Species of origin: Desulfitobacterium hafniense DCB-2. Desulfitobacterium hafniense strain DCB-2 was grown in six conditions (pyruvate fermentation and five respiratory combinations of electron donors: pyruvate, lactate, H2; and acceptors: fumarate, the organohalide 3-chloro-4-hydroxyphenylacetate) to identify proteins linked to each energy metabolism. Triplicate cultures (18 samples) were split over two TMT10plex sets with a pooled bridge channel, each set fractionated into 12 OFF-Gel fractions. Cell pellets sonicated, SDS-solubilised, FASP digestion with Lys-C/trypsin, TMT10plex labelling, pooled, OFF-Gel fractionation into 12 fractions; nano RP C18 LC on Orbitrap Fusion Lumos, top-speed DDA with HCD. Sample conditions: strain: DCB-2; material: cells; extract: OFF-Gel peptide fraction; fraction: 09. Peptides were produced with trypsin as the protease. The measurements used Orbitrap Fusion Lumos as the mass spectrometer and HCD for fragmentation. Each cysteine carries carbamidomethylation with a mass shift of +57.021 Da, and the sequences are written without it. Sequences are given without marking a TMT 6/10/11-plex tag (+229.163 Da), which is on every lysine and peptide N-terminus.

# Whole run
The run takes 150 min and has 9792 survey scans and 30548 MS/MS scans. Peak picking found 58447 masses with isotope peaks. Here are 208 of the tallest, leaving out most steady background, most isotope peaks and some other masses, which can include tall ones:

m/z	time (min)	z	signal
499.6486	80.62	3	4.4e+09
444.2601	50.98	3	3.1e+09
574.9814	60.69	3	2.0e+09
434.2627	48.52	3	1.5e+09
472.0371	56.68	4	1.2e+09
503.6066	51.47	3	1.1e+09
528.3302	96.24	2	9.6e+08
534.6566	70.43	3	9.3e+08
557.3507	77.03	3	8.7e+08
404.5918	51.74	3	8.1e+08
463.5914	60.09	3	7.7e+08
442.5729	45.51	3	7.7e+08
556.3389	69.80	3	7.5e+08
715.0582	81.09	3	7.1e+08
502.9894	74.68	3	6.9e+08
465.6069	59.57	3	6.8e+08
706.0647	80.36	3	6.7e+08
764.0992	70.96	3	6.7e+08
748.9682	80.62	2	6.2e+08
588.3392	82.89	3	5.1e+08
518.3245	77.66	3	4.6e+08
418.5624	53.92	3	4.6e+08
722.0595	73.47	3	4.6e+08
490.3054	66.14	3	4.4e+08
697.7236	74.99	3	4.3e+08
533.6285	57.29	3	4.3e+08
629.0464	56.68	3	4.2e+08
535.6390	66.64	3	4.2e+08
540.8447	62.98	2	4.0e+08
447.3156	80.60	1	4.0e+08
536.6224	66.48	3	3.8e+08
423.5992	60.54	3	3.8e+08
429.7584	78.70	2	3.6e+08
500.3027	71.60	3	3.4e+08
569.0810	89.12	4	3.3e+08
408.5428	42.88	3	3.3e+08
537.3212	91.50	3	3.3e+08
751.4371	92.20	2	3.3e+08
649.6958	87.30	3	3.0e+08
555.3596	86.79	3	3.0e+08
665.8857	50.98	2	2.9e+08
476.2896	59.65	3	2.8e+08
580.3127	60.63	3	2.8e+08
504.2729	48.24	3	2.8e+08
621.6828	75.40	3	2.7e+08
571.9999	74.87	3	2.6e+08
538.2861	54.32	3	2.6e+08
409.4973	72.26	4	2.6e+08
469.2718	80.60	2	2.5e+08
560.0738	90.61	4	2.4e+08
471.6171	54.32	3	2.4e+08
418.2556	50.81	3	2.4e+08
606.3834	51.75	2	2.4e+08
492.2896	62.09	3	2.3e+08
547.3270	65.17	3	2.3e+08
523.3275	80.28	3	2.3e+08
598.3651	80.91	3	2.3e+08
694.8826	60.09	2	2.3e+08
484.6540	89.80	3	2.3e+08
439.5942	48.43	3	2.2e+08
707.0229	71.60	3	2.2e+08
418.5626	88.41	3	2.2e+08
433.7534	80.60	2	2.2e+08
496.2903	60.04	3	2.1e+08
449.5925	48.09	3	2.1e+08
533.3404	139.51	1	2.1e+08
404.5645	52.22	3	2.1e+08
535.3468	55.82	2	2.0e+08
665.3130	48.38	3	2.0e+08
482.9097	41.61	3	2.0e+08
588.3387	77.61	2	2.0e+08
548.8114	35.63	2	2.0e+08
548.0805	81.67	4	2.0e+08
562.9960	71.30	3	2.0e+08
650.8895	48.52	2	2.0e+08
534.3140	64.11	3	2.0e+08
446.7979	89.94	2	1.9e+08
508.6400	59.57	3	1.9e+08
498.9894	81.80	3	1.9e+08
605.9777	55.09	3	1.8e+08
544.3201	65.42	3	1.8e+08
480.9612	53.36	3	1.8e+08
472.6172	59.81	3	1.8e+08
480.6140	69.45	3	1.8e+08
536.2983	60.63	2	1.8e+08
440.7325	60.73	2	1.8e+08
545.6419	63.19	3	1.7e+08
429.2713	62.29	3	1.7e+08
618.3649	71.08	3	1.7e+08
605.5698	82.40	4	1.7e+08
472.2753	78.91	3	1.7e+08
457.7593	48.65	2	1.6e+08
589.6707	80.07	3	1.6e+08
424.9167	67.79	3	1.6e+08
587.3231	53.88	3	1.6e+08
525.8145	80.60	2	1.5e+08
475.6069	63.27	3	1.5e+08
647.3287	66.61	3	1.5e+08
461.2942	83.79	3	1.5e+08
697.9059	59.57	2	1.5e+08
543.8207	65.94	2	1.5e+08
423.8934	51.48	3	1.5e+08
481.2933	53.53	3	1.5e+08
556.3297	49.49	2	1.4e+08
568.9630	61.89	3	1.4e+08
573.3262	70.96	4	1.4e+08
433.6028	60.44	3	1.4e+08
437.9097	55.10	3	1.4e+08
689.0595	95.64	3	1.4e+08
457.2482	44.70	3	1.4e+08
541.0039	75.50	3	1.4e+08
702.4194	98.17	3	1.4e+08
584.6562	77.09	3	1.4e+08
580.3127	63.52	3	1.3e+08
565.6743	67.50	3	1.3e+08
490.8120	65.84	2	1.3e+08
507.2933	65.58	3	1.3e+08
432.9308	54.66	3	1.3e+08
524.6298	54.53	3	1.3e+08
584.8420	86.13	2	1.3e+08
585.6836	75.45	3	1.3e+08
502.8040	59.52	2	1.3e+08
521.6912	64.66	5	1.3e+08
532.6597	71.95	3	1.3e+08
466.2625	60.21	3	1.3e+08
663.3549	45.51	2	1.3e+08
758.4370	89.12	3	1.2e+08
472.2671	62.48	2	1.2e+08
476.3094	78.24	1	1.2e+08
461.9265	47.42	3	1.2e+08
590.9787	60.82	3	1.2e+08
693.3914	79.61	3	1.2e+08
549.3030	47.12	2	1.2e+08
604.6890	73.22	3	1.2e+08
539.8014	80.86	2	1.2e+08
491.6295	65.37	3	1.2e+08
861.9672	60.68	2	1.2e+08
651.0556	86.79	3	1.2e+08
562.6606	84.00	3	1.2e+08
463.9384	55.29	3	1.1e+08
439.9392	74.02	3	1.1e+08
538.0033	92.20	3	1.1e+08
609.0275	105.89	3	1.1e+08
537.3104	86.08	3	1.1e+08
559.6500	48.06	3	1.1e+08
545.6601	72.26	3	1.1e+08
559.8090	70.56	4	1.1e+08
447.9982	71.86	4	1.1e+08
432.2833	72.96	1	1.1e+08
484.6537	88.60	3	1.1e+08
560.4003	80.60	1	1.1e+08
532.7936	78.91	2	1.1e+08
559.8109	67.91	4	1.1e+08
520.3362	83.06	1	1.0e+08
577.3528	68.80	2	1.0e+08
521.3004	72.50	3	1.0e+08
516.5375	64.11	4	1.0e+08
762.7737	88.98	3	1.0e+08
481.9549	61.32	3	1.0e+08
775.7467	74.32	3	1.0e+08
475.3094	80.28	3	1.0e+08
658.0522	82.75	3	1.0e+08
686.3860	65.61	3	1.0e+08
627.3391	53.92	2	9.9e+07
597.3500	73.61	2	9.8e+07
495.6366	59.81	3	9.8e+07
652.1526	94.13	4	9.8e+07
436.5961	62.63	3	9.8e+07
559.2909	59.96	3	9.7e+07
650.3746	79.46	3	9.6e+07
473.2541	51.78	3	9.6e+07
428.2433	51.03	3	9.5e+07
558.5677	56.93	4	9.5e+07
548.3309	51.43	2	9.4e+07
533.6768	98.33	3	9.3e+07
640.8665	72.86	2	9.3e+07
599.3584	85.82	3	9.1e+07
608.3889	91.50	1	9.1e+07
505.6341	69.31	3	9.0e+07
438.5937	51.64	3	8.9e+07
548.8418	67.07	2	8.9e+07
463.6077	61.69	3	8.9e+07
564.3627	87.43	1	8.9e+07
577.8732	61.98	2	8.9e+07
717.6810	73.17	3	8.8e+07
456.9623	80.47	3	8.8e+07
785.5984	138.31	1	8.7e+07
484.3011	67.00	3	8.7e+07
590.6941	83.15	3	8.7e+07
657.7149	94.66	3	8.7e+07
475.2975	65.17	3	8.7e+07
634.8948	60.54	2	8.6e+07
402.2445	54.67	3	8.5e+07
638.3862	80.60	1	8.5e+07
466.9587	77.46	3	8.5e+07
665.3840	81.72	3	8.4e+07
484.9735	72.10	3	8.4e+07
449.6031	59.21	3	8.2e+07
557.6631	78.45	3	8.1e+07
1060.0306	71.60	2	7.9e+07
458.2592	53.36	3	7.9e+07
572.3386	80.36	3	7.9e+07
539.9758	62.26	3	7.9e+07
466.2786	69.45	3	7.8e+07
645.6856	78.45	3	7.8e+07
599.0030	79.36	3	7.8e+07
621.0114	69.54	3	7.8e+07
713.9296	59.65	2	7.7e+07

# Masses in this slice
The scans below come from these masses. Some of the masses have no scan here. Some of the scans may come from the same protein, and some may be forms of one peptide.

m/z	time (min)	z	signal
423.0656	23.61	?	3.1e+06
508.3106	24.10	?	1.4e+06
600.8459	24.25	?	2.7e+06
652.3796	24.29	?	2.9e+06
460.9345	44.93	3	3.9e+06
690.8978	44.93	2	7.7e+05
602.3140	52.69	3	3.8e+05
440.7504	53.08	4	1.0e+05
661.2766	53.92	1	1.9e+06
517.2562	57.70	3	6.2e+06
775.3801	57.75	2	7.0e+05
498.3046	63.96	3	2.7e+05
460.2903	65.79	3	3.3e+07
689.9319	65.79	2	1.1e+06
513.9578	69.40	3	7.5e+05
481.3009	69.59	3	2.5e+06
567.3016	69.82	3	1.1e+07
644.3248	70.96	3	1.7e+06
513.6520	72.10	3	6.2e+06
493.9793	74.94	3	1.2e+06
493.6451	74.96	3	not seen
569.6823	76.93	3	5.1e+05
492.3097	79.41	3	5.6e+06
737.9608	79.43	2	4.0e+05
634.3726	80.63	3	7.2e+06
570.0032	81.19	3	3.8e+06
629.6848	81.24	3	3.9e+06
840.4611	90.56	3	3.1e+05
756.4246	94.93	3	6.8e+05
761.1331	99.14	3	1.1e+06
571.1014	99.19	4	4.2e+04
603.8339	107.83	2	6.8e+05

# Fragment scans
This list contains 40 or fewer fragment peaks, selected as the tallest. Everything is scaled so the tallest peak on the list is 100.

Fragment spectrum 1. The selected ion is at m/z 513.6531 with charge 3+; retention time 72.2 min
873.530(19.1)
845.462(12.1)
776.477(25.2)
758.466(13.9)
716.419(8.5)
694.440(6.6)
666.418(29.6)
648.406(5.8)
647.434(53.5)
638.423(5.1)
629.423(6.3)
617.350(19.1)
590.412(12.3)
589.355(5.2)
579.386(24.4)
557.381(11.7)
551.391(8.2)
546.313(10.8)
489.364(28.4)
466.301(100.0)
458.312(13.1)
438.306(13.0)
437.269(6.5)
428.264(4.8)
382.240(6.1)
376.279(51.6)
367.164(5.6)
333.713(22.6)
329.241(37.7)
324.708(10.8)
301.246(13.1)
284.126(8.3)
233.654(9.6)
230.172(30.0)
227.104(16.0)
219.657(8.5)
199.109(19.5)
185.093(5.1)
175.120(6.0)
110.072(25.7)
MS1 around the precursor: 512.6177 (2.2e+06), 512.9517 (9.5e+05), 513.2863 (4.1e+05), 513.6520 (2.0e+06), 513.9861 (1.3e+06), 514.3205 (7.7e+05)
Ions assigned:
mz,ion
110.072,imm. H
185.093,internal SP
199.109,internal PE-CO
227.104,internal PE
230.172,whole tag
233.654,b2 2+
284.126,internal PEG
301.246,a1
324.708,b4-H2O 2+
329.241,b1
333.713,b4 2+
376.279,y1
382.240,b5 2+
428.264,y6-H2O 2+
437.269,y6 2+
438.306,a2
466.301,b2
489.364,y2
551.391,a3
579.386,b3
590.412,y3
629.423,y4-H2O
638.423,a4
647.434,y4
648.406,b4-H2O
666.418,b4
758.466,y5-H2O
776.477,y5
873.530,y6
Candidates, best first:
1) VHISPEGTIK | 0.99
Apparently also in the isolation window: TSAGAVEHVLVAR/3 at m/z 513.64, with y1 175.120, y4 458.312, b4 546.313, y5 557.381, b5 617.350, y6 694.440, b6 716.419, b7 845.462

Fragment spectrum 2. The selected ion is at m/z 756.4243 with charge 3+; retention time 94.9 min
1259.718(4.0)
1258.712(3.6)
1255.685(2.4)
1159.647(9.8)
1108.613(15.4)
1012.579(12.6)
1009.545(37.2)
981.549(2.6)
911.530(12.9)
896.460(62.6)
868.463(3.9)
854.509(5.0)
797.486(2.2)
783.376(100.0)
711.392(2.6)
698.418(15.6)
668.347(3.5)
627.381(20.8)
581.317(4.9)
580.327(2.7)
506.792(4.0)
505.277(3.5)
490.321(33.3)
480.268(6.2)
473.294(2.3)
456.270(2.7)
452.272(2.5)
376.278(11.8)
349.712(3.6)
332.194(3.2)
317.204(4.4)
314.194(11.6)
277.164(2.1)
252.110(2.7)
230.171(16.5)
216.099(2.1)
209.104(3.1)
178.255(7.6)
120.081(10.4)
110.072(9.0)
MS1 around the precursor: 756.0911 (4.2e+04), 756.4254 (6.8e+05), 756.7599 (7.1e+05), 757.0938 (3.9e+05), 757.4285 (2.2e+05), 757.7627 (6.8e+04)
Ions assigned:
mz,ion
110.072,imm. H
120.081,imm. F
209.104,internal AH
216.099,internal TGG
230.171,whole tag
252.110,internal HN
314.194,y3 2+
317.204,b1
349.712,y4 2+
376.278,y1
452.272,a2
456.270,y7 2+
473.294,y2-NH3
480.268,b2
490.321,y2
506.792,y8 2+
580.327,y9 2+
581.317,b3
627.381,y3
668.347,b4
698.418,y4
783.376,b5
797.486,y5
854.509,y6
868.463,a6
896.460,b6
911.530,y7
981.549,a7
1009.545,b7
1012.579,y8
1108.613,b8
1159.647,y9
1255.685,b9
1258.712,y10
1259.718,y10 isotope
Candidates, best first:
1) SYTSDIIVFTGGVAHNK | 0.99

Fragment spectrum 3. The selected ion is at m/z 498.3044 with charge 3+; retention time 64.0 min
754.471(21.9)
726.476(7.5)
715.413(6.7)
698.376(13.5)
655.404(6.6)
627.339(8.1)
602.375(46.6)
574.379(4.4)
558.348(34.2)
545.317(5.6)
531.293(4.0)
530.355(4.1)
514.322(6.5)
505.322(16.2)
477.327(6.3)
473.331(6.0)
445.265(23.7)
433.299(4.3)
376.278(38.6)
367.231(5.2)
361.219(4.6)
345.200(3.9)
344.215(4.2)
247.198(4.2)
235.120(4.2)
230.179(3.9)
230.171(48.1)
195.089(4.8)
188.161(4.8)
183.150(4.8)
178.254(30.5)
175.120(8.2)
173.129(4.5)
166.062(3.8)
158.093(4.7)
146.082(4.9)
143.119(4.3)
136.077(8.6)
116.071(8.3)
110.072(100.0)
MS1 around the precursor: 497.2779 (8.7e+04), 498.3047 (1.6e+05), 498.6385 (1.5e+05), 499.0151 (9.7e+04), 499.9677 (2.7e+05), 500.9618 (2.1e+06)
Ions assigned:
mz,ion
110.072,imm. H
230.171,whole tag
235.120,internal HP
344.215,b1
361.219,y4-H2O 2+
376.278,y1
445.265,b2
505.322,y2
530.355,a3
558.348,b3
602.375,y3
655.404,b4
726.476,a5
754.471,b5
Candidates, best first:
1) NTIPVHPEK | 0.99

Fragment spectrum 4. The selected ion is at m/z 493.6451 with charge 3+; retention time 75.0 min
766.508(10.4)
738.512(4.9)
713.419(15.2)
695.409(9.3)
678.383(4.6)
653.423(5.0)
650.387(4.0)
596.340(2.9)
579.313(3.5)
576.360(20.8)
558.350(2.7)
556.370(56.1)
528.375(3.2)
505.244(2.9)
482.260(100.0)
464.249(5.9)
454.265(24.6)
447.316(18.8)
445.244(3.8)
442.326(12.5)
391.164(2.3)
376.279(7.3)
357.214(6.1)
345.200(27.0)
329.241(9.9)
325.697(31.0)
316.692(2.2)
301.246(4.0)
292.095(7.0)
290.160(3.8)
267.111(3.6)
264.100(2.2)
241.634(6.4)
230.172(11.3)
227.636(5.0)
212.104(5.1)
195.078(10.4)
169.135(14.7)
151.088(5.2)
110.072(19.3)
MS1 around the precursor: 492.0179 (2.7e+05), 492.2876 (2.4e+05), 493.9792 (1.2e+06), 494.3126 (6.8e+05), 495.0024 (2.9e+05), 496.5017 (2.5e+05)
Ions assigned:
mz,ion
110.072,imm. H
212.104,internal NP
230.172,whole tag
267.111,internal HE
301.246,a1
329.241,b1
357.214,y4 2+
376.279,y1
442.326,b2
447.316,y2
528.375,a3
556.370,b3
558.350,y3-H2O
576.360,y3
653.423,b4
695.409,y4-H2O
713.419,y4
738.512,a5
766.508,b5
Candidates, best first:
1) VINPLHEAK | 0.99

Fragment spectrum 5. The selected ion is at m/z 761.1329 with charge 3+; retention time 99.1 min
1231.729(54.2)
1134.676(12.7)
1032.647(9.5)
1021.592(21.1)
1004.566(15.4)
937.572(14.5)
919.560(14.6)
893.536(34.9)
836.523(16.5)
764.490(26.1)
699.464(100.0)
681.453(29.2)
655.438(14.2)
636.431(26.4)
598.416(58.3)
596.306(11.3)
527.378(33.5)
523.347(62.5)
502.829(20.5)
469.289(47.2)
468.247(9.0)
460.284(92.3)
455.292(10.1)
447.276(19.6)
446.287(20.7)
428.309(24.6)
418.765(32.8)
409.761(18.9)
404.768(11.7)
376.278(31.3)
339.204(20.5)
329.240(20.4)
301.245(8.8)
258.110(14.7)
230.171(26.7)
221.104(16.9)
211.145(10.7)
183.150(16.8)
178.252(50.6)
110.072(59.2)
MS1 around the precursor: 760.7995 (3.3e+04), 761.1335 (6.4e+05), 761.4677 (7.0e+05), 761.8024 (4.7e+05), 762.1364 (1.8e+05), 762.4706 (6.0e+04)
Ions assigned:
mz,ion
110.072,imm. H
183.150,internal IP-CO
211.145,internal IP
230.171,whole tag
258.110,internal QE
301.245,a1
329.240,b1
339.204,internal PLQ
376.278,y1
409.761,b6-H2O 2+
418.765,b6 2+
428.309,b2
460.284,b7-H2O 2+
468.247,internal PLQE
469.289,b7 2+
523.347,y2
527.378,b3
596.306,internal PLQEQ
598.416,b4
636.431,y3
681.453,b5-H2O
699.464,b5
764.490,y4
836.523,b6
893.536,y5
919.560,b7-H2O
937.572,b7
1004.566,y6-NH3
1021.592,y6
1032.647,b8-H2O
1134.676,y7
1231.729,y8
Candidates, best first:
1) VVVATHTIPLQEQIFK | 0.99

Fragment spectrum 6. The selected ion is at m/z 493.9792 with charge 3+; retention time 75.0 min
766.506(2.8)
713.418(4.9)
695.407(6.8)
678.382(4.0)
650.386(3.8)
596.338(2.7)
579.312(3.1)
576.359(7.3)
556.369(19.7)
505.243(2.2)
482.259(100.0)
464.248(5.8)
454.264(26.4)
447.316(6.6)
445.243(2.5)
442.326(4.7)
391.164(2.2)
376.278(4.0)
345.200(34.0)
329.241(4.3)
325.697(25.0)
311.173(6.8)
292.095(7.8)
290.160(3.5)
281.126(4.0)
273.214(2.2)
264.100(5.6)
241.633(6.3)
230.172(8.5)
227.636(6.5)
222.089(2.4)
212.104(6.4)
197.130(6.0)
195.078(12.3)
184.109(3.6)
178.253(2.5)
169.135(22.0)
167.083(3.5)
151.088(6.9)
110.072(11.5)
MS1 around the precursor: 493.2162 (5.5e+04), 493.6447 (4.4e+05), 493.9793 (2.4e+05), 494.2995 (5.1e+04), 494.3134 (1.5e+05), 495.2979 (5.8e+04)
Ions assigned:
mz,ion
110.072,imm. H
230.172,whole tag
329.241,b1
376.278,y1
442.326,b2
447.316,y2
556.369,b3
576.359,y3
695.407,y4-H2O
713.418,y4
766.506,b5
Candidates, best first:
1) VINPLHEAK as its M+1 isotope | 0.99

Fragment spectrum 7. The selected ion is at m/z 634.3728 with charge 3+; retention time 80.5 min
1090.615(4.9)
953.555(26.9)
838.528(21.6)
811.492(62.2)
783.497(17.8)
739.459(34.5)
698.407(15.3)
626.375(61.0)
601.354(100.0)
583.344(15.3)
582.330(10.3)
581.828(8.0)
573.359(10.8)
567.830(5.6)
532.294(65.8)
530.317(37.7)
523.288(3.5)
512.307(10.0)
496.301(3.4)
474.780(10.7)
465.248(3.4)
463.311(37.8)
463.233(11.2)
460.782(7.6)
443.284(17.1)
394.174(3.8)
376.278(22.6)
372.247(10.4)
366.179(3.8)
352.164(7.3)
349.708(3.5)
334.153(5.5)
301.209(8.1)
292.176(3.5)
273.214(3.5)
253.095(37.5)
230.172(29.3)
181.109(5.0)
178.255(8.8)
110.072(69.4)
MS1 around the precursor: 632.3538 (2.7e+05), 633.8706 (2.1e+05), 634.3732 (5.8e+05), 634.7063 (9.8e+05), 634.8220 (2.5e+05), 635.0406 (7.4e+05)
Ions assigned:
mz,ion
110.072,imm. H
230.172,whole tag
253.095,internal HD
273.214,a1
301.209,b1
352.164,internal HDV
366.179,internal LHD
372.247,b2
376.278,y1
443.284,b3
463.233,internal PLHD
463.311,y2
465.248,internal LHDV
474.780,b8 2+
512.307,b4-H2O
523.288,b9-H2O 2+
530.317,b4
532.294,b9 2+
573.359,a5
581.828,b10 2+
582.330,b10 2+ isotope
583.344,b5-H2O
601.354,b5
626.375,y3
698.407,b6
739.459,y4
783.497,a7
811.492,b7
838.528,y5
953.555,y6
1090.615,y7
Candidates, best first:
1) AAASAPLHDVIYSK | 0.99

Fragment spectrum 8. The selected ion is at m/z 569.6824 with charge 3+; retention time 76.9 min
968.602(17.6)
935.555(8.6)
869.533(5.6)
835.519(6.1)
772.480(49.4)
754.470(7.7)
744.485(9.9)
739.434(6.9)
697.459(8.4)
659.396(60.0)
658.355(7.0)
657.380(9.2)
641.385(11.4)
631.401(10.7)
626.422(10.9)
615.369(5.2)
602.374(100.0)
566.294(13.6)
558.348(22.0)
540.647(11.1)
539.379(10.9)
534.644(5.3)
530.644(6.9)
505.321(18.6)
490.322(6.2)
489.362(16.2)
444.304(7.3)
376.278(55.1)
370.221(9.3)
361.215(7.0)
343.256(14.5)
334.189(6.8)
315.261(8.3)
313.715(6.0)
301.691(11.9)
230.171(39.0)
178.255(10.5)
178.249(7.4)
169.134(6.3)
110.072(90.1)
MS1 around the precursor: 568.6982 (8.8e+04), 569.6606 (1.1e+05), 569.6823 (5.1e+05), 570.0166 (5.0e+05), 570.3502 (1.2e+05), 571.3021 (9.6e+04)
Relative to scan 3, this peptide measures about 214.13 Da heavier. Recurring here: that scan's y1, y2 and y3. Shifted by that mass: that scan's b1 to 558.348 (b3 here), b2 to 659.396 (b4 here), b3 to 772.480 (b5 here), b4 to 869.533 (b6 here), b5 to 968.602 (b7 here).
Ions assigned:
mz,ion
110.072,imm. H
230.171,whole tag
301.691,y3 2+
315.261,a1
334.189,internal PVH
343.256,b1
361.215,y4-H2O 2+
370.221,y4 2+
376.278,y1
444.304,b2
505.321,y2
558.348,b3
602.374,y3
631.401,a4
641.385,b4-H2O
657.380,b10-H2O 2+
659.396,b4
739.434,y4
744.485,a5
754.470,b5-H2O
772.480,b5
869.533,b6
935.555,y6
968.602,b7
Candidates, best first:
1) ITNTIPVHPEK | 0.99

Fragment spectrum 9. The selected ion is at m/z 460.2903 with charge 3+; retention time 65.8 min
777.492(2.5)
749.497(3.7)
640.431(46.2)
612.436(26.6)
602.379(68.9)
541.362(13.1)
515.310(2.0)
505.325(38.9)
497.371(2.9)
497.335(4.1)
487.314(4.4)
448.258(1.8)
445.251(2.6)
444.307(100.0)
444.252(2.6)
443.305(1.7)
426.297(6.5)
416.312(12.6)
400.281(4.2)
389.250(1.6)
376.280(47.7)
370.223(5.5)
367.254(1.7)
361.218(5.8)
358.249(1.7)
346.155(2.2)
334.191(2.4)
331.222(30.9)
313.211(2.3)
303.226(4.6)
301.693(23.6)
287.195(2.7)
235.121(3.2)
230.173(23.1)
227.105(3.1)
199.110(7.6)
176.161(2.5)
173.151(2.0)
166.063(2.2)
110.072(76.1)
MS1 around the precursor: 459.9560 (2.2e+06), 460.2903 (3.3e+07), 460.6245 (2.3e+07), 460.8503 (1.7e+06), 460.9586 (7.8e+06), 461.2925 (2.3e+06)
Against scan 3, this peptide measures about 114.04 Da lighter. Recurring here: that scan's y1, y2 and y3. Shifted by that mass: scan 3's b2 to 331.222 (b1 here), b3 to 444.307 (b2 here), b4 to 541.362 (b3 here), b5 to 640.431 (b4 here).
Ions assigned:
mz,ion
110.072,imm. H
199.110,internal PE-CO
227.105,internal PE
230.173,whole tag
235.121,internal HP
301.693,y3 2+
303.226,a1
331.222,b1
334.191,internal PVH
361.218,y4-H2O 2+
370.223,y4 2+
376.280,y1
389.250,b5 2+
416.312,a2
426.297,b2-H2O
444.307,b2
487.314,y2-H2O
505.325,y2
541.362,b3
602.379,y3
612.436,a4
640.431,b4
749.497,a5
777.492,b5
Candidates, best first:
1) TIPVHPEK | 0.99

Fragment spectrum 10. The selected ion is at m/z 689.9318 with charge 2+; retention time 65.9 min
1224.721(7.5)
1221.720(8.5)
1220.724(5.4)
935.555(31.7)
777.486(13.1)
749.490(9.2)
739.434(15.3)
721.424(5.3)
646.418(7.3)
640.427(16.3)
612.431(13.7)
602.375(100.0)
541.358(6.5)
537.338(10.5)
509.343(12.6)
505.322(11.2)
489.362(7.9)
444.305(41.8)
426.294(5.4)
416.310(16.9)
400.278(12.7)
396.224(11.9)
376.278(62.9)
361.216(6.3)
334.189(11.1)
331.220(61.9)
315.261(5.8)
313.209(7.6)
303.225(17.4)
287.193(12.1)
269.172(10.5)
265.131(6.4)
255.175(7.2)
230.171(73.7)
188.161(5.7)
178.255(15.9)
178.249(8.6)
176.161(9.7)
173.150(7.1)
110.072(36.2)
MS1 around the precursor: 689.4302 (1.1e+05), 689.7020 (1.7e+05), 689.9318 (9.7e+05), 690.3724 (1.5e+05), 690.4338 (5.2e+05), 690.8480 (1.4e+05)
Same neutral mass as scan 9, at another charge and at about the same time. The peaks in common include that scan's b1, b2, b3, b4, b5, y1, y2 and y3.
Ions assigned:
mz,ion
110.072,imm. H
230.171,whole tag
303.225,a1
331.220,b1
334.189,internal PVH
361.216,y4-H2O 2+
376.278,y1
416.310,a2
426.294,b2-H2O
444.305,b2
505.322,y2
541.358,b3
602.375,y3
612.431,a4
640.427,b4
721.424,y4-H2O
739.434,y4
749.490,a5
777.486,b5
935.555,y6
Candidates, best first:
1) TIPVHPEK | 0.99

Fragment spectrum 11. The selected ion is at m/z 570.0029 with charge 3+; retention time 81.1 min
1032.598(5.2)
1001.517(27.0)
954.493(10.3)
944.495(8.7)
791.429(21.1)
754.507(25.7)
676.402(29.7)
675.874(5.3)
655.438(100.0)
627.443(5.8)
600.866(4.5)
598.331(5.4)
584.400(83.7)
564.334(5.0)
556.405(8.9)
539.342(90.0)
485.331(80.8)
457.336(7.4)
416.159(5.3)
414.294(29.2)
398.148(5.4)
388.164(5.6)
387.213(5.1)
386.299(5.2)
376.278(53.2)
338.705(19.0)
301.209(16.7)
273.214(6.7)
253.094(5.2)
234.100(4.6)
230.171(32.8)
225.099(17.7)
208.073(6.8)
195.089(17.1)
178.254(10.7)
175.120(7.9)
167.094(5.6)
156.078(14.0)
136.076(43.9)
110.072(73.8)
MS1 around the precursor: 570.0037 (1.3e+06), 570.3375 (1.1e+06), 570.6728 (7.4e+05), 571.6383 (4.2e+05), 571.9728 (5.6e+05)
Ions assigned:
mz,ion
110.072,imm. H
136.076,imm. Y
225.099,internal N(deam)H-CO
230.171,whole tag
253.094,internal N(deam)H
273.214,a1
301.209,b1
338.705,y3 2+
376.278,y1
386.299,a2
414.294,b2
416.159,internal YN(deam)H
457.336,a3
485.331,b3
539.342,y2
556.405,a4
584.400,b4
627.443,a5
655.438,b5
676.402,y3
754.507,b6
791.429,y4
954.493,y5
1032.598,b8
Candidates, best first:
1) ALAVAVYN(deam)HYK | 0.99

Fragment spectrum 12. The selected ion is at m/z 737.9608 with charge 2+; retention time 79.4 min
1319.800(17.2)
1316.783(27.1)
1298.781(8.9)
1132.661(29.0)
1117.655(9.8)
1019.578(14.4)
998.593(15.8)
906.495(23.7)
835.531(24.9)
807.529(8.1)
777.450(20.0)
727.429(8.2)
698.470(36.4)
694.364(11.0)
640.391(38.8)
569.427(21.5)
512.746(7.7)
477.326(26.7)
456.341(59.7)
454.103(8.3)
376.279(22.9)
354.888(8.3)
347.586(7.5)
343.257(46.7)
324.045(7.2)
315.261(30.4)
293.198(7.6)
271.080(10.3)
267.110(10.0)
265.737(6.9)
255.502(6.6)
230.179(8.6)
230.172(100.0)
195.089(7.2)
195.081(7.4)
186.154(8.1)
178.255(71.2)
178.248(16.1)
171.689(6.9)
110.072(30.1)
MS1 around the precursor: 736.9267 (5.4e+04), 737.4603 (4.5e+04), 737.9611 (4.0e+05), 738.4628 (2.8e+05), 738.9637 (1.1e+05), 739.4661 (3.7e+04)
Ions assigned:
mz,ion
110.072,imm. H
230.172,whole tag
267.110,internal EH
315.261,a1
343.257,b1
376.279,y1
456.341,b2
477.326,y2
569.427,b3
640.391,y3
698.470,b4
777.450,y4
807.529,a5
835.531,b5
906.495,y5
998.593,b6
1019.578,y6
1132.661,y7
Candidates, best first:
1) ILIEHYTK | 0.99

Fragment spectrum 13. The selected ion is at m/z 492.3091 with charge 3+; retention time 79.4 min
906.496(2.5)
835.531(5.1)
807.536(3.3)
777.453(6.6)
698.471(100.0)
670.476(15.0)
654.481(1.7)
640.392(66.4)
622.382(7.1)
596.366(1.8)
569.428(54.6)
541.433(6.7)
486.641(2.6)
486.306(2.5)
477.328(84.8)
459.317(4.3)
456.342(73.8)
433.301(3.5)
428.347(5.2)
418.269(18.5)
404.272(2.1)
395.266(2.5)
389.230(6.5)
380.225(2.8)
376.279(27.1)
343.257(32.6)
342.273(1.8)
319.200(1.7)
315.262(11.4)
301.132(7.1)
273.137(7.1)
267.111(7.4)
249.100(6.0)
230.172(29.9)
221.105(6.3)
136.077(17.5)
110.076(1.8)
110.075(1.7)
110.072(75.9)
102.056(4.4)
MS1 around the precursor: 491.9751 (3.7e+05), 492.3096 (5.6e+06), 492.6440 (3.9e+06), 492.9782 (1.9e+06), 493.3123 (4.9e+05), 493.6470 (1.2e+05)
The same neutral mass as scan 12, at another charge and at about the same time. Recurring here: that scan's b3, b4, b5, y1, y2, y3, y4 and y5.
Ions assigned:
mz,ion
102.056,imm. E
110.072,imm. H
136.077,imm. Y
230.172,whole tag
249.100,internal EH-H2O
267.111,internal EH
273.137,internal HY-CO
301.132,internal HY
315.262,a1
343.257,b1
376.279,y1
380.225,y4-H2O 2+
389.230,y4 2+
418.269,b5 2+
428.347,a2
456.342,b2
459.317,y2-H2O
477.328,y2
486.306,prec-H2O 3+
486.641,prec-H2O 3+ isotope
541.433,a3
569.428,b3
622.382,y3-H2O
640.392,y3
670.476,a4
698.471,b4
777.453,y4
807.536,a5
835.531,b5
906.496,y5
Candidates, best first:
1) ILIEHYTK | 0.99

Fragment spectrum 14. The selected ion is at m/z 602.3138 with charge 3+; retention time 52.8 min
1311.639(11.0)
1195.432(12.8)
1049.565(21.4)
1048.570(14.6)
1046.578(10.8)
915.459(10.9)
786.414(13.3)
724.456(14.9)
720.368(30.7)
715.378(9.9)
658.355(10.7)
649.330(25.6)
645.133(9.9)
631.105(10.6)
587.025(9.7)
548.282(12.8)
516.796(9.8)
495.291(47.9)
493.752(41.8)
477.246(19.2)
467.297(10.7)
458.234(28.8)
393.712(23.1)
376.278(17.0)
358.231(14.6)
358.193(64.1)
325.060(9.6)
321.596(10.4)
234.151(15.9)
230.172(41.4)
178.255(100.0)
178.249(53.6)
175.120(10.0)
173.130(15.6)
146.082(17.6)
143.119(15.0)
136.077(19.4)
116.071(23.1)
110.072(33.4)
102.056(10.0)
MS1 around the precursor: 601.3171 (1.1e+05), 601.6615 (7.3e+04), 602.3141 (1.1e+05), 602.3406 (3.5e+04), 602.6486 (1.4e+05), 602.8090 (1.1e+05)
Ions assigned:
mz,ion
102.056,imm. E
110.072,imm. H
136.077,imm. Y
175.120,y1
230.172,whole tag
358.193,b4 2+
358.231,b1
393.712,b5 2+
458.234,b6 2+
467.297,a2
477.246,y5
493.752,b7 2+
495.291,b2
548.282,y6
649.330,y7
658.355,b3
715.378,b4
720.368,y8
786.414,b5
915.459,b6
Candidates, best first:
1) QHYGAEAVATAGGTSR | 0.99

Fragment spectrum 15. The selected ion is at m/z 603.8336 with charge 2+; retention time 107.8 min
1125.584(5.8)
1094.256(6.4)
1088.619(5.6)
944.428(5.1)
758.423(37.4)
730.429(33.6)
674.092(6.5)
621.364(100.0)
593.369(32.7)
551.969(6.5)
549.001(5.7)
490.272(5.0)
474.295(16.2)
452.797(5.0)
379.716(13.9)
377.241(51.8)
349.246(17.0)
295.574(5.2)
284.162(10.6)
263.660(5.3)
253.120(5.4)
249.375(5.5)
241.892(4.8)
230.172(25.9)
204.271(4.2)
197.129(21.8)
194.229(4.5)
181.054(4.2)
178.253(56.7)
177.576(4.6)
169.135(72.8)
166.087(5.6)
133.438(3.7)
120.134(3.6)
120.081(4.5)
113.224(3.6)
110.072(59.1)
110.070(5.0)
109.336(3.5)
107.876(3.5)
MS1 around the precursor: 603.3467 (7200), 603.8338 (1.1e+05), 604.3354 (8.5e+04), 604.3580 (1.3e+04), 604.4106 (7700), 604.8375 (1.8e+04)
Ions assigned: none
Candidates, best first: none found

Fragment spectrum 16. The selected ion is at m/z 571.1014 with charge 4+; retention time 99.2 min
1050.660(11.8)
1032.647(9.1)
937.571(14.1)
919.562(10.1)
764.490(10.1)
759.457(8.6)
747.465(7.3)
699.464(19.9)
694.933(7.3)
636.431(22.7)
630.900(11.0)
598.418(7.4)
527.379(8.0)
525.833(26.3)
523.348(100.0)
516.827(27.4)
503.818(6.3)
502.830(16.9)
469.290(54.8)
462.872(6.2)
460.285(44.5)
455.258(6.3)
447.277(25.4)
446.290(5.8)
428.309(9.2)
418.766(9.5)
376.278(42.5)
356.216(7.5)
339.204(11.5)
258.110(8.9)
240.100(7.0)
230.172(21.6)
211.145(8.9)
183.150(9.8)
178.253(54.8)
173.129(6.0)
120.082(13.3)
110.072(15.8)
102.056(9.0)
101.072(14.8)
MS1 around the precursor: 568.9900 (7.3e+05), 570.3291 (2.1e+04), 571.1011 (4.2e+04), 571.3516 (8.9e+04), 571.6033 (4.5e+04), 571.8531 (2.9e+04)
Same neutral mass as scan 5, at another charge and at about the same time. The peaks in common include scan 5's b5, b6 2+, b7, b7 2+, y1, y2, y3 and y4.
Ions assigned:
mz,ion
101.072,imm. Q
102.056,imm. E
110.072,imm. H
120.082,imm. F
183.150,internal IP-CO
211.145,internal IP
230.172,whole tag
240.100,internal QE-H2O
258.110,internal QE
339.204,internal PLQ
376.278,y1
418.766,b6 2+
428.309,b2
460.285,b7-H2O 2+
469.290,b7 2+
516.827,b8-H2O 2+
523.348,y2
525.833,b8 2+
527.379,b3
598.418,b4
630.900,b10 2+
636.431,y3
694.933,b11 2+
699.464,b5
747.465,y4-NH3
759.457,b12 2+
764.490,y4
919.562,b7-H2O
937.571,b7
1032.647,b8-H2O
1050.660,b8
Candidates, best first:
1) VVVATHTIPLQEQIFK | 0.99

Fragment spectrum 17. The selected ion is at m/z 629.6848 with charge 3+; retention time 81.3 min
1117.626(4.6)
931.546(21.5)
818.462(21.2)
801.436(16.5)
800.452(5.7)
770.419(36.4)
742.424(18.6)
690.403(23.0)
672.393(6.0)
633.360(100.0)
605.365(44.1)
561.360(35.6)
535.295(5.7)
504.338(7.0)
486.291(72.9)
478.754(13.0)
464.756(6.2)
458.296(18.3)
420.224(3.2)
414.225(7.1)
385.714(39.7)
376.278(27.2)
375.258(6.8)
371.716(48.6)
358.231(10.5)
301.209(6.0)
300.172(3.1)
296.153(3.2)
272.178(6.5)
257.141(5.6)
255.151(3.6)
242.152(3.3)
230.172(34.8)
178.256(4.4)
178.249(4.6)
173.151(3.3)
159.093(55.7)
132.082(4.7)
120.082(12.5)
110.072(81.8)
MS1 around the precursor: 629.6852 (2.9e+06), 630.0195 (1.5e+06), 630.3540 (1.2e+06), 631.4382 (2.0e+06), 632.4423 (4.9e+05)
Ions assigned:
mz,ion
110.072,imm. H
120.082,imm. F
159.093,imm. W
230.172,whole tag
242.152,internal LQ
272.178,internal WL-CO
300.172,internal WL
301.209,b1
358.231,b2
376.278,y1
385.714,b5 2+
458.296,a3
478.754,b6 2+
486.291,b3
504.338,y2
535.295,b7 2+
561.360,y3
605.365,a4
633.360,b4
672.393,y4-H2O
690.403,y4
742.424,a5
770.419,b5
800.452,y5-H2O
801.436,y5-NH3
818.462,y5
931.546,y6
1117.626,y7
Candidates, best first:
1) AGQFHWLQEGQK | 0.99

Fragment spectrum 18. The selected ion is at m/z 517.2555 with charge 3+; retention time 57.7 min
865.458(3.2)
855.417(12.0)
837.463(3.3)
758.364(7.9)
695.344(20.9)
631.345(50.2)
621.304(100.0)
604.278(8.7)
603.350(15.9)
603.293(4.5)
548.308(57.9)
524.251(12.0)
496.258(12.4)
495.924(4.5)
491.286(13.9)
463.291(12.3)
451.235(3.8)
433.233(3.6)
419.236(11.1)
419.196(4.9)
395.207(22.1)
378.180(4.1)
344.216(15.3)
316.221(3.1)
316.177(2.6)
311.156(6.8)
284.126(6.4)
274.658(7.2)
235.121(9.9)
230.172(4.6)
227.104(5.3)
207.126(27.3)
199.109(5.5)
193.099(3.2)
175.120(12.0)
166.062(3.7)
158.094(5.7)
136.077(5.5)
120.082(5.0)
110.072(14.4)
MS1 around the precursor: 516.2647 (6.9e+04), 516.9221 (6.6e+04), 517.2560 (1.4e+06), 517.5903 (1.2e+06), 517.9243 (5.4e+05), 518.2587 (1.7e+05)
Ions assigned:
mz,ion
110.072,imm. H
120.082,imm. F
136.077,imm. Y
158.094,y1-NH3
175.120,y1
199.109,internal PE-CO
207.126,internal PH-CO
227.104,internal PE
230.172,whole tag
235.121,internal PH
284.126,internal PEG
311.156,y5 2+
316.221,a1
344.216,b1
378.180,y3-NH3
395.207,y3
463.291,a2
491.286,b2
495.924,prec-CH4SO 3+
524.251,y4
548.308,b3
603.293,y5-H2O
604.278,y5-NH3
621.304,y5
631.345,b4-CH4SO
695.344,b4
758.364,y6
855.417,y7
865.458,b6-CH4SO
Candidates, best first:
1) NFGM(ox)PHPEGYR | 0.99

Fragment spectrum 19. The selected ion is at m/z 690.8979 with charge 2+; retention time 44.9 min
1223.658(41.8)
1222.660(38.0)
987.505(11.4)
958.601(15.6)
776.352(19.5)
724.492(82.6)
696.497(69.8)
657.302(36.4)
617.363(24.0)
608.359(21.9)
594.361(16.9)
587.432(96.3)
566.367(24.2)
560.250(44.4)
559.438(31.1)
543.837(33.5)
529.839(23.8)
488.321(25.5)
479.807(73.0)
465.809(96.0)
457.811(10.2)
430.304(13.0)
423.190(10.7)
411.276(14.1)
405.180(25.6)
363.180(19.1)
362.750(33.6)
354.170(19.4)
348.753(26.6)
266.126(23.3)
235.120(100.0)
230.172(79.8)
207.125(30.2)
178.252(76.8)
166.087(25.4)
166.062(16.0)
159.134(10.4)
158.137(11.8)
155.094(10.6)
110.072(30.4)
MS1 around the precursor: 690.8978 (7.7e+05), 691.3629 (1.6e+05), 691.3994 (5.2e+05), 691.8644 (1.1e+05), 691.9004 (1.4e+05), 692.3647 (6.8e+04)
Ions assigned:
mz,ion
110.072,imm. H
166.087,y1
207.125,internal HP-CO
230.172,whole tag
235.120,internal HP
266.126,internal HQ
363.180,internal PHQ
405.180,y3-H2O
423.190,y3
479.807,b4 2+
543.837,b5 2+
559.438,a1
560.250,y4
587.432,b1
608.359,b6 2+
657.302,y5
696.497,a2
724.492,b2
776.352,y6-H2O
958.601,b4
Candidates, best first:
1) KHPHQEF | 0.99

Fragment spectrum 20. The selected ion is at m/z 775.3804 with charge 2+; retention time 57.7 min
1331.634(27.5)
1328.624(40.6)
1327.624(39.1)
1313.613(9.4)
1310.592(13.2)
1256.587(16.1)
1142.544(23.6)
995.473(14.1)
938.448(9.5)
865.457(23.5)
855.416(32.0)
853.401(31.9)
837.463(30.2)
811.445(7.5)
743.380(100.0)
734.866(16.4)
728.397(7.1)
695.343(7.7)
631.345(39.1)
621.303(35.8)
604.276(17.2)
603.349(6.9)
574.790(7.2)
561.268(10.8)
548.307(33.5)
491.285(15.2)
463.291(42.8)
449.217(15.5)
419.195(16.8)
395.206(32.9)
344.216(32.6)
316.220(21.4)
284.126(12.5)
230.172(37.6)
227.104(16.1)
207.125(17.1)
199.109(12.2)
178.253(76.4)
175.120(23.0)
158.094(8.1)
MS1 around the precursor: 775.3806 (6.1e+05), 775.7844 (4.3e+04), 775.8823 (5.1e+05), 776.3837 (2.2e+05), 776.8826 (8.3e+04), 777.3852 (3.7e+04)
The same neutral mass as scan 18, in a different charge state and at about the same time. Recurring here: that scan's b1, b2, b3, b4, y1, y3, y5 and y7.
Ions assigned:
mz,ion
158.094,y1-NH3
175.120,y1
230.172,whole tag
284.126,internal PEG
316.220,a1
344.216,b1
395.206,y3
463.291,a2
491.285,b2
548.307,b3
604.276,y5-NH3
621.303,y5
631.345,b4-CH4SO
695.343,b4
728.397,b5-CH4SO
743.380,prec-CH4SO 2+
855.416,y7
865.457,b6-CH4SO
938.448,y8-CH4SO
995.473,y9-CH4SO
1142.544,y10-CH4SO
Candidates, best first:
1) NFGM(ox)PHPEGYR | 0.99

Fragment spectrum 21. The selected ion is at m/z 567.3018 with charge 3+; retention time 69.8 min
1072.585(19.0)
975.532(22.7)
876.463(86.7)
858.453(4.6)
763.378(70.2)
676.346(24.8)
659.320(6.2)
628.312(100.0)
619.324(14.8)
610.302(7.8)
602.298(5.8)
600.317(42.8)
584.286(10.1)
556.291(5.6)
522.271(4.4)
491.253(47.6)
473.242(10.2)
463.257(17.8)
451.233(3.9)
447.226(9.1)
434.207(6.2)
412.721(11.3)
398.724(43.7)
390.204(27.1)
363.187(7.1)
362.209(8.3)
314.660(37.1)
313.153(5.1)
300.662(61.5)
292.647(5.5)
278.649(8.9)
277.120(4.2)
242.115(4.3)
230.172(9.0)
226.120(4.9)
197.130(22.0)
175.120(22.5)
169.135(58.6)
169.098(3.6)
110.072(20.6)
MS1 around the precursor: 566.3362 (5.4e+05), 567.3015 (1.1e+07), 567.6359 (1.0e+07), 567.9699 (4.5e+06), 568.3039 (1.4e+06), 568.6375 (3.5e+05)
Ions assigned:
mz,ion
110.072,imm. H
169.098,internal PA
169.135,internal PV-CO
175.120,y1
197.130,internal PV
226.120,y3 2+
230.172,whole tag
242.115,internal SGP
277.120,internal FE
313.153,internal SGPA
314.660,b3 2+
362.209,a1
363.187,b4 2+
390.204,b1
412.721,b5 2+
434.207,y3-NH3
451.233,y3
463.257,a2
473.242,b2-H2O
491.253,b2
522.271,y4
600.317,a3
602.298,y5-NH3
610.302,b3-H2O
619.324,y5
628.312,b3
659.320,y6-NH3
676.346,y6
763.378,y7
858.453,y8-H2O
876.463,y8
975.532,y9
1072.585,y10
Candidates, best first:
1) CTHPVLSGPAFER | 0.99

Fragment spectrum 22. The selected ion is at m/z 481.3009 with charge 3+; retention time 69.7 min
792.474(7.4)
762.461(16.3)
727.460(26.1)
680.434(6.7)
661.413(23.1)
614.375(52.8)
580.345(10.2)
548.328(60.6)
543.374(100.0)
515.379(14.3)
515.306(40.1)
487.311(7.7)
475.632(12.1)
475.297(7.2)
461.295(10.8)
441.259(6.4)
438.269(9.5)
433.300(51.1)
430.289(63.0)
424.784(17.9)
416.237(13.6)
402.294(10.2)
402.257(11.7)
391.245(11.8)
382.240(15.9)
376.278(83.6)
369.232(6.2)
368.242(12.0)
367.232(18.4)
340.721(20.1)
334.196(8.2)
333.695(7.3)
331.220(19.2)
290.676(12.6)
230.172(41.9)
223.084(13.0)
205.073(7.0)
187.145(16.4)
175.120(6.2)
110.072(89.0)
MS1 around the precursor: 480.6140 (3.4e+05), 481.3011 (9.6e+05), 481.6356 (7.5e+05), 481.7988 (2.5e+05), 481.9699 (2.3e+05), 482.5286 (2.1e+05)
Ions assigned:
mz,ion
110.072,imm. H
230.172,whole tag
331.220,b1
340.721,b4 2+
376.278,y1
382.240,b5-H2O 2+
391.245,b5 2+
402.294,a2
430.289,b2
433.300,y2
441.259,y6-H2O 2+
475.297,prec-H2O 3+
475.632,prec-H2O 3+ isotope
515.379,a3
543.374,b3
548.328,y3
661.413,y4
680.434,b4
762.461,y5
Candidates, best first:
1) TVIHTIDGK | 0.99

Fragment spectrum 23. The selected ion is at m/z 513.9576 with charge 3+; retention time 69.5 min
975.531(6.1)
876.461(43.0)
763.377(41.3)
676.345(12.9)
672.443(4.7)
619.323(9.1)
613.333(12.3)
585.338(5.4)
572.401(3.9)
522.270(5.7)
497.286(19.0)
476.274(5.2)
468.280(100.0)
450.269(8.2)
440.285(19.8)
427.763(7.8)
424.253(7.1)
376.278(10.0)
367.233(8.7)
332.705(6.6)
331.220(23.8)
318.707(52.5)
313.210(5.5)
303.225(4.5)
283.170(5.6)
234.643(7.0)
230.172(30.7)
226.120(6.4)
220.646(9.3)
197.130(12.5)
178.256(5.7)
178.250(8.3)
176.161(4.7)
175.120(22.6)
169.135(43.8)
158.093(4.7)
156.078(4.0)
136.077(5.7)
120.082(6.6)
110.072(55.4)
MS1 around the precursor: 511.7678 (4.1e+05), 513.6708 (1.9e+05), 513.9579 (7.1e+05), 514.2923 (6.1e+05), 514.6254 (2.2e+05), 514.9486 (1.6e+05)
Relative to scan 21, the neutral mass is about 160.03 Da lighter. The peaks in common include scan 21's y1, y3 2+, y4, y5, y6, y7, y8 and y9. Moved by the same mass, divided by the ion's charge: that scan's b2 to 331.220 (b1 here), b3 to 468.280 (b2 here), b3 2+ to 234.643 (b2 2+ here), b4 2+ to 283.170 (b3 2+ here), b5 2+ to 332.705 (b4 2+ here).
Ions assigned:
mz,ion
110.072,imm. H
120.082,imm. F
158.093,y1-NH3
169.135,internal PV-CO
175.120,y1
197.130,internal PV
226.120,y3 2+
230.172,whole tag
234.643,b2 2+
283.170,b3 2+
303.225,a1
331.220,b1
332.705,b4 2+
440.285,a2
450.269,b2-H2O
468.280,b2
522.270,y4
619.323,y5
676.345,y6
763.377,y7
876.461,y8
975.531,y9
Candidates, best first:
1) THPVLSGPAFER | 0.99

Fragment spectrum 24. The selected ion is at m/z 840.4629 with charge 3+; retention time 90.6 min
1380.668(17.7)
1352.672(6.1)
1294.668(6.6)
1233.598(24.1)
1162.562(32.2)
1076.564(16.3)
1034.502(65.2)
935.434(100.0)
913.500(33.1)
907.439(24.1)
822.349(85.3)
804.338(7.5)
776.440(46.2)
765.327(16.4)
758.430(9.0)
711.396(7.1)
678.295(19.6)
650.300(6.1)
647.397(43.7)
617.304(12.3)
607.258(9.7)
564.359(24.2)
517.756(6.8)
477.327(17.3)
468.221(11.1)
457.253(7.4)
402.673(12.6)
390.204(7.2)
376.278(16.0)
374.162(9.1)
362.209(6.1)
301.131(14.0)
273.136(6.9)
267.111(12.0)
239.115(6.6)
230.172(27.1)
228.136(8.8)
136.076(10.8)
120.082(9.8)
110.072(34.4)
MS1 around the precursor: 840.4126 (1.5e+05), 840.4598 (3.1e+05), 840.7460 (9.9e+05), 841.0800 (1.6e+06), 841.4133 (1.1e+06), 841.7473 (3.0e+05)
Ions assigned: none
Candidates, best first: unidentified
Part of the spectrum fits: CCGASGLVQAFYHEM(ox)STK/3 at m/z 840.75, with y1 376.278, y2 477.327, y3 564.359, b4 678.295, b5 765.327, b6 822.349, b7 935.434, b8 1034.502, b9 1162.562, b10 1233.598, b11 1380.668

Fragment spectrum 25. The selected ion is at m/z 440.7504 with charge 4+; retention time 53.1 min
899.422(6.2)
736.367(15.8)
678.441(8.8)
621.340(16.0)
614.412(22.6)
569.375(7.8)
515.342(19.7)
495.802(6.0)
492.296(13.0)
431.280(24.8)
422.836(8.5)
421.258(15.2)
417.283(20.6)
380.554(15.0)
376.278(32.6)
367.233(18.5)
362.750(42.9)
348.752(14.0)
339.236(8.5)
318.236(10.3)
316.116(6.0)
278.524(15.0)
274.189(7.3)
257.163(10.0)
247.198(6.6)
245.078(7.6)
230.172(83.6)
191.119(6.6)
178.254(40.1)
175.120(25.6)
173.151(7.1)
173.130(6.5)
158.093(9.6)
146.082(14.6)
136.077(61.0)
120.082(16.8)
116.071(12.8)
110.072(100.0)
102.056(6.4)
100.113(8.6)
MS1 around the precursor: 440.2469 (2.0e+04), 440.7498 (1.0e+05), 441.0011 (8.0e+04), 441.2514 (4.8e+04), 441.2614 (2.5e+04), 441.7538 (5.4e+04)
Ions assigned:
mz,ion
102.056,imm. E
110.072,imm. H
120.082,imm. F
136.077,imm. Y
158.093,y1-NH3
175.120,y1
230.172,whole tag
245.078,internal DE
257.163,y2-NH3
274.189,y2
316.116,internal DEA
339.236,a1
362.750,b2 2+
367.233,b1
380.554,b5 3+
421.258,y3
431.280,b3 2+
492.296,y4
621.340,y5
736.367,y6
Candidates, best first:
1) HKHYDEAFVR | 0.99

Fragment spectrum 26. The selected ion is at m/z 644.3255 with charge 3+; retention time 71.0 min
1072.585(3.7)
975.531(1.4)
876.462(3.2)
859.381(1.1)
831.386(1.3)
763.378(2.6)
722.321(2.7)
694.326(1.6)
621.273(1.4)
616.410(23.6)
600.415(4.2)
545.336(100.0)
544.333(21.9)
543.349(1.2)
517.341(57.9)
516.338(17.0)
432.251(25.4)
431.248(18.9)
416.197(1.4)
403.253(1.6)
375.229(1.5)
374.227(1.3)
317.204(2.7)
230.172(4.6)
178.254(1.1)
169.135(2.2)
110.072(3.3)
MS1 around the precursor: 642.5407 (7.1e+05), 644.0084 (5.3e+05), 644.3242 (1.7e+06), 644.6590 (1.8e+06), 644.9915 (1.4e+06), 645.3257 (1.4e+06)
Against scan 21, this peptide measures about 231.07 Da heavier. Shared peaks include scan 21's y7, y8, y9 and y10. Moved by the same mass: that scan's b1 to 621.273 (b3 here), b2 to 722.321 (b4 here), b3 to 859.381 (b5 here).
Ions assigned:
mz,ion
110.072,imm. H
230.172,whole tag
621.273,b3
694.326,a4
722.321,b4
763.378,y7
831.386,a5
859.381,b5
876.462,y8
975.531,y9
1072.585,y10
Candidates, best first:
1) ACCTHPVLSGPAFER | 0.90

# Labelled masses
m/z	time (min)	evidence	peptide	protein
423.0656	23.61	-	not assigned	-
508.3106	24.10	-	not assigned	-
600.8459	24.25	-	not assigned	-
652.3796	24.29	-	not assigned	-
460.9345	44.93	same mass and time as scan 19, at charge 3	KHPHQEF	clpX
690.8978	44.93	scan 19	KHPHQEF	clpX
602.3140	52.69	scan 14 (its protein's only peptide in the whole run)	QHYGAEAVATAGGTSR	Molybdopterin oxidoreductase (B8FQN7) (rests on one peptide)
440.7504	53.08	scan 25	HKHYDEAFVR	Molybdopterin oxidoreductase (B8G1C3)
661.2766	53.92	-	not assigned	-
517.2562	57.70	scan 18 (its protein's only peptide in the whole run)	NFGM(ox)PHPEGYR	accA (rests on one peptide)
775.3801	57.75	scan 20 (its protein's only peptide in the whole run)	NFGM(ox)PHPEGYR	accA (rests on one peptide)
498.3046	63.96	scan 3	NTIPVHPEK	prs
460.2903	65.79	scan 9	TIPVHPEK	prs
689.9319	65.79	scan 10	TIPVHPEK	prs
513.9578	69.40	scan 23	THPVLSGPAFER	prs
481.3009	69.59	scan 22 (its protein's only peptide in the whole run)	TVIHTIDGK	Stage 0 sporulation protein A homolog (B8FR15) (rests on one peptide)
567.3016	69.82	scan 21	CTHPVLSGPAFER	prs
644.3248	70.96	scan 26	ACCTHPVLSGPAFER	prs
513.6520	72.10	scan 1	VHISPEGTIK	Molybdopterin oxidoreductase (B8G1C3)
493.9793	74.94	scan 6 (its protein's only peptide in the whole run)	VINPLHEAK as its M+1 isotope	Molybdopterin oxidoreductase (B8G151) (rests on one peptide)
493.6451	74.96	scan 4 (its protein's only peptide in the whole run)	VINPLHEAK	Molybdopterin oxidoreductase (B8G151) (rests on one peptide)
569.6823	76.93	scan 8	ITNTIPVHPEK	prs
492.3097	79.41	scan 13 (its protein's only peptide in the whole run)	ILIEHYTK	Uncharacterized protein (B8FVV1) (rests on one peptide)
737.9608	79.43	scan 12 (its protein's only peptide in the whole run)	ILIEHYTK	Uncharacterized protein (B8FVV1) (rests on one peptide)
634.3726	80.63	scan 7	AAASAPLHDVIYSK	Molybdopterin oxidoreductase (B8G1C3)
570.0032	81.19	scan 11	ALAVAVYN(deam)HYK	clpX
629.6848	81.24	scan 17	AGQFHWLQEGQK	Molybdopterin oxidoreductase (B8G1C3)
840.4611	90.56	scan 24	not assigned	-
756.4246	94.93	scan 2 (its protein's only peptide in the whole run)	SYTSDIIVFTGGVAHNK	CoA-substrate-specific enzyme activase (B8FVK1) (rests on one peptide)
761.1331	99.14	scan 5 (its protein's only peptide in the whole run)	VVVATHTIPLQEQIFK	dinG (rests on one peptide)
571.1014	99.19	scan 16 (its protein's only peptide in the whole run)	VVVATHTIPLQEQIFK	dinG (rests on one peptide)
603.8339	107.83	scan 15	not assigned	-

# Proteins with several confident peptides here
- Scans 1, 7, 17 and 25: 4 peptides of Molybdopterin oxidoreductase (Dhaf_3153, B8G1C3). These scans cover residues 38-47, 167-180, 194-205 and 249-258 of its 689 residues.
- Scans 3, 8, 9, 10, 21, 23 and 26: 6 peptides of Ribose-phosphate pyrophosphokinase (prs, B8FY56). These scans cover residues 246-260 and 271-281 of its 313 residues.
- Scans 11 and 19: 2 peptides of ATP-dependent Clp protease ATP-binding subunit ClpX (clpX, B8FVI0). These scans cover residues 84-94 and 226-232 of its 421 residues.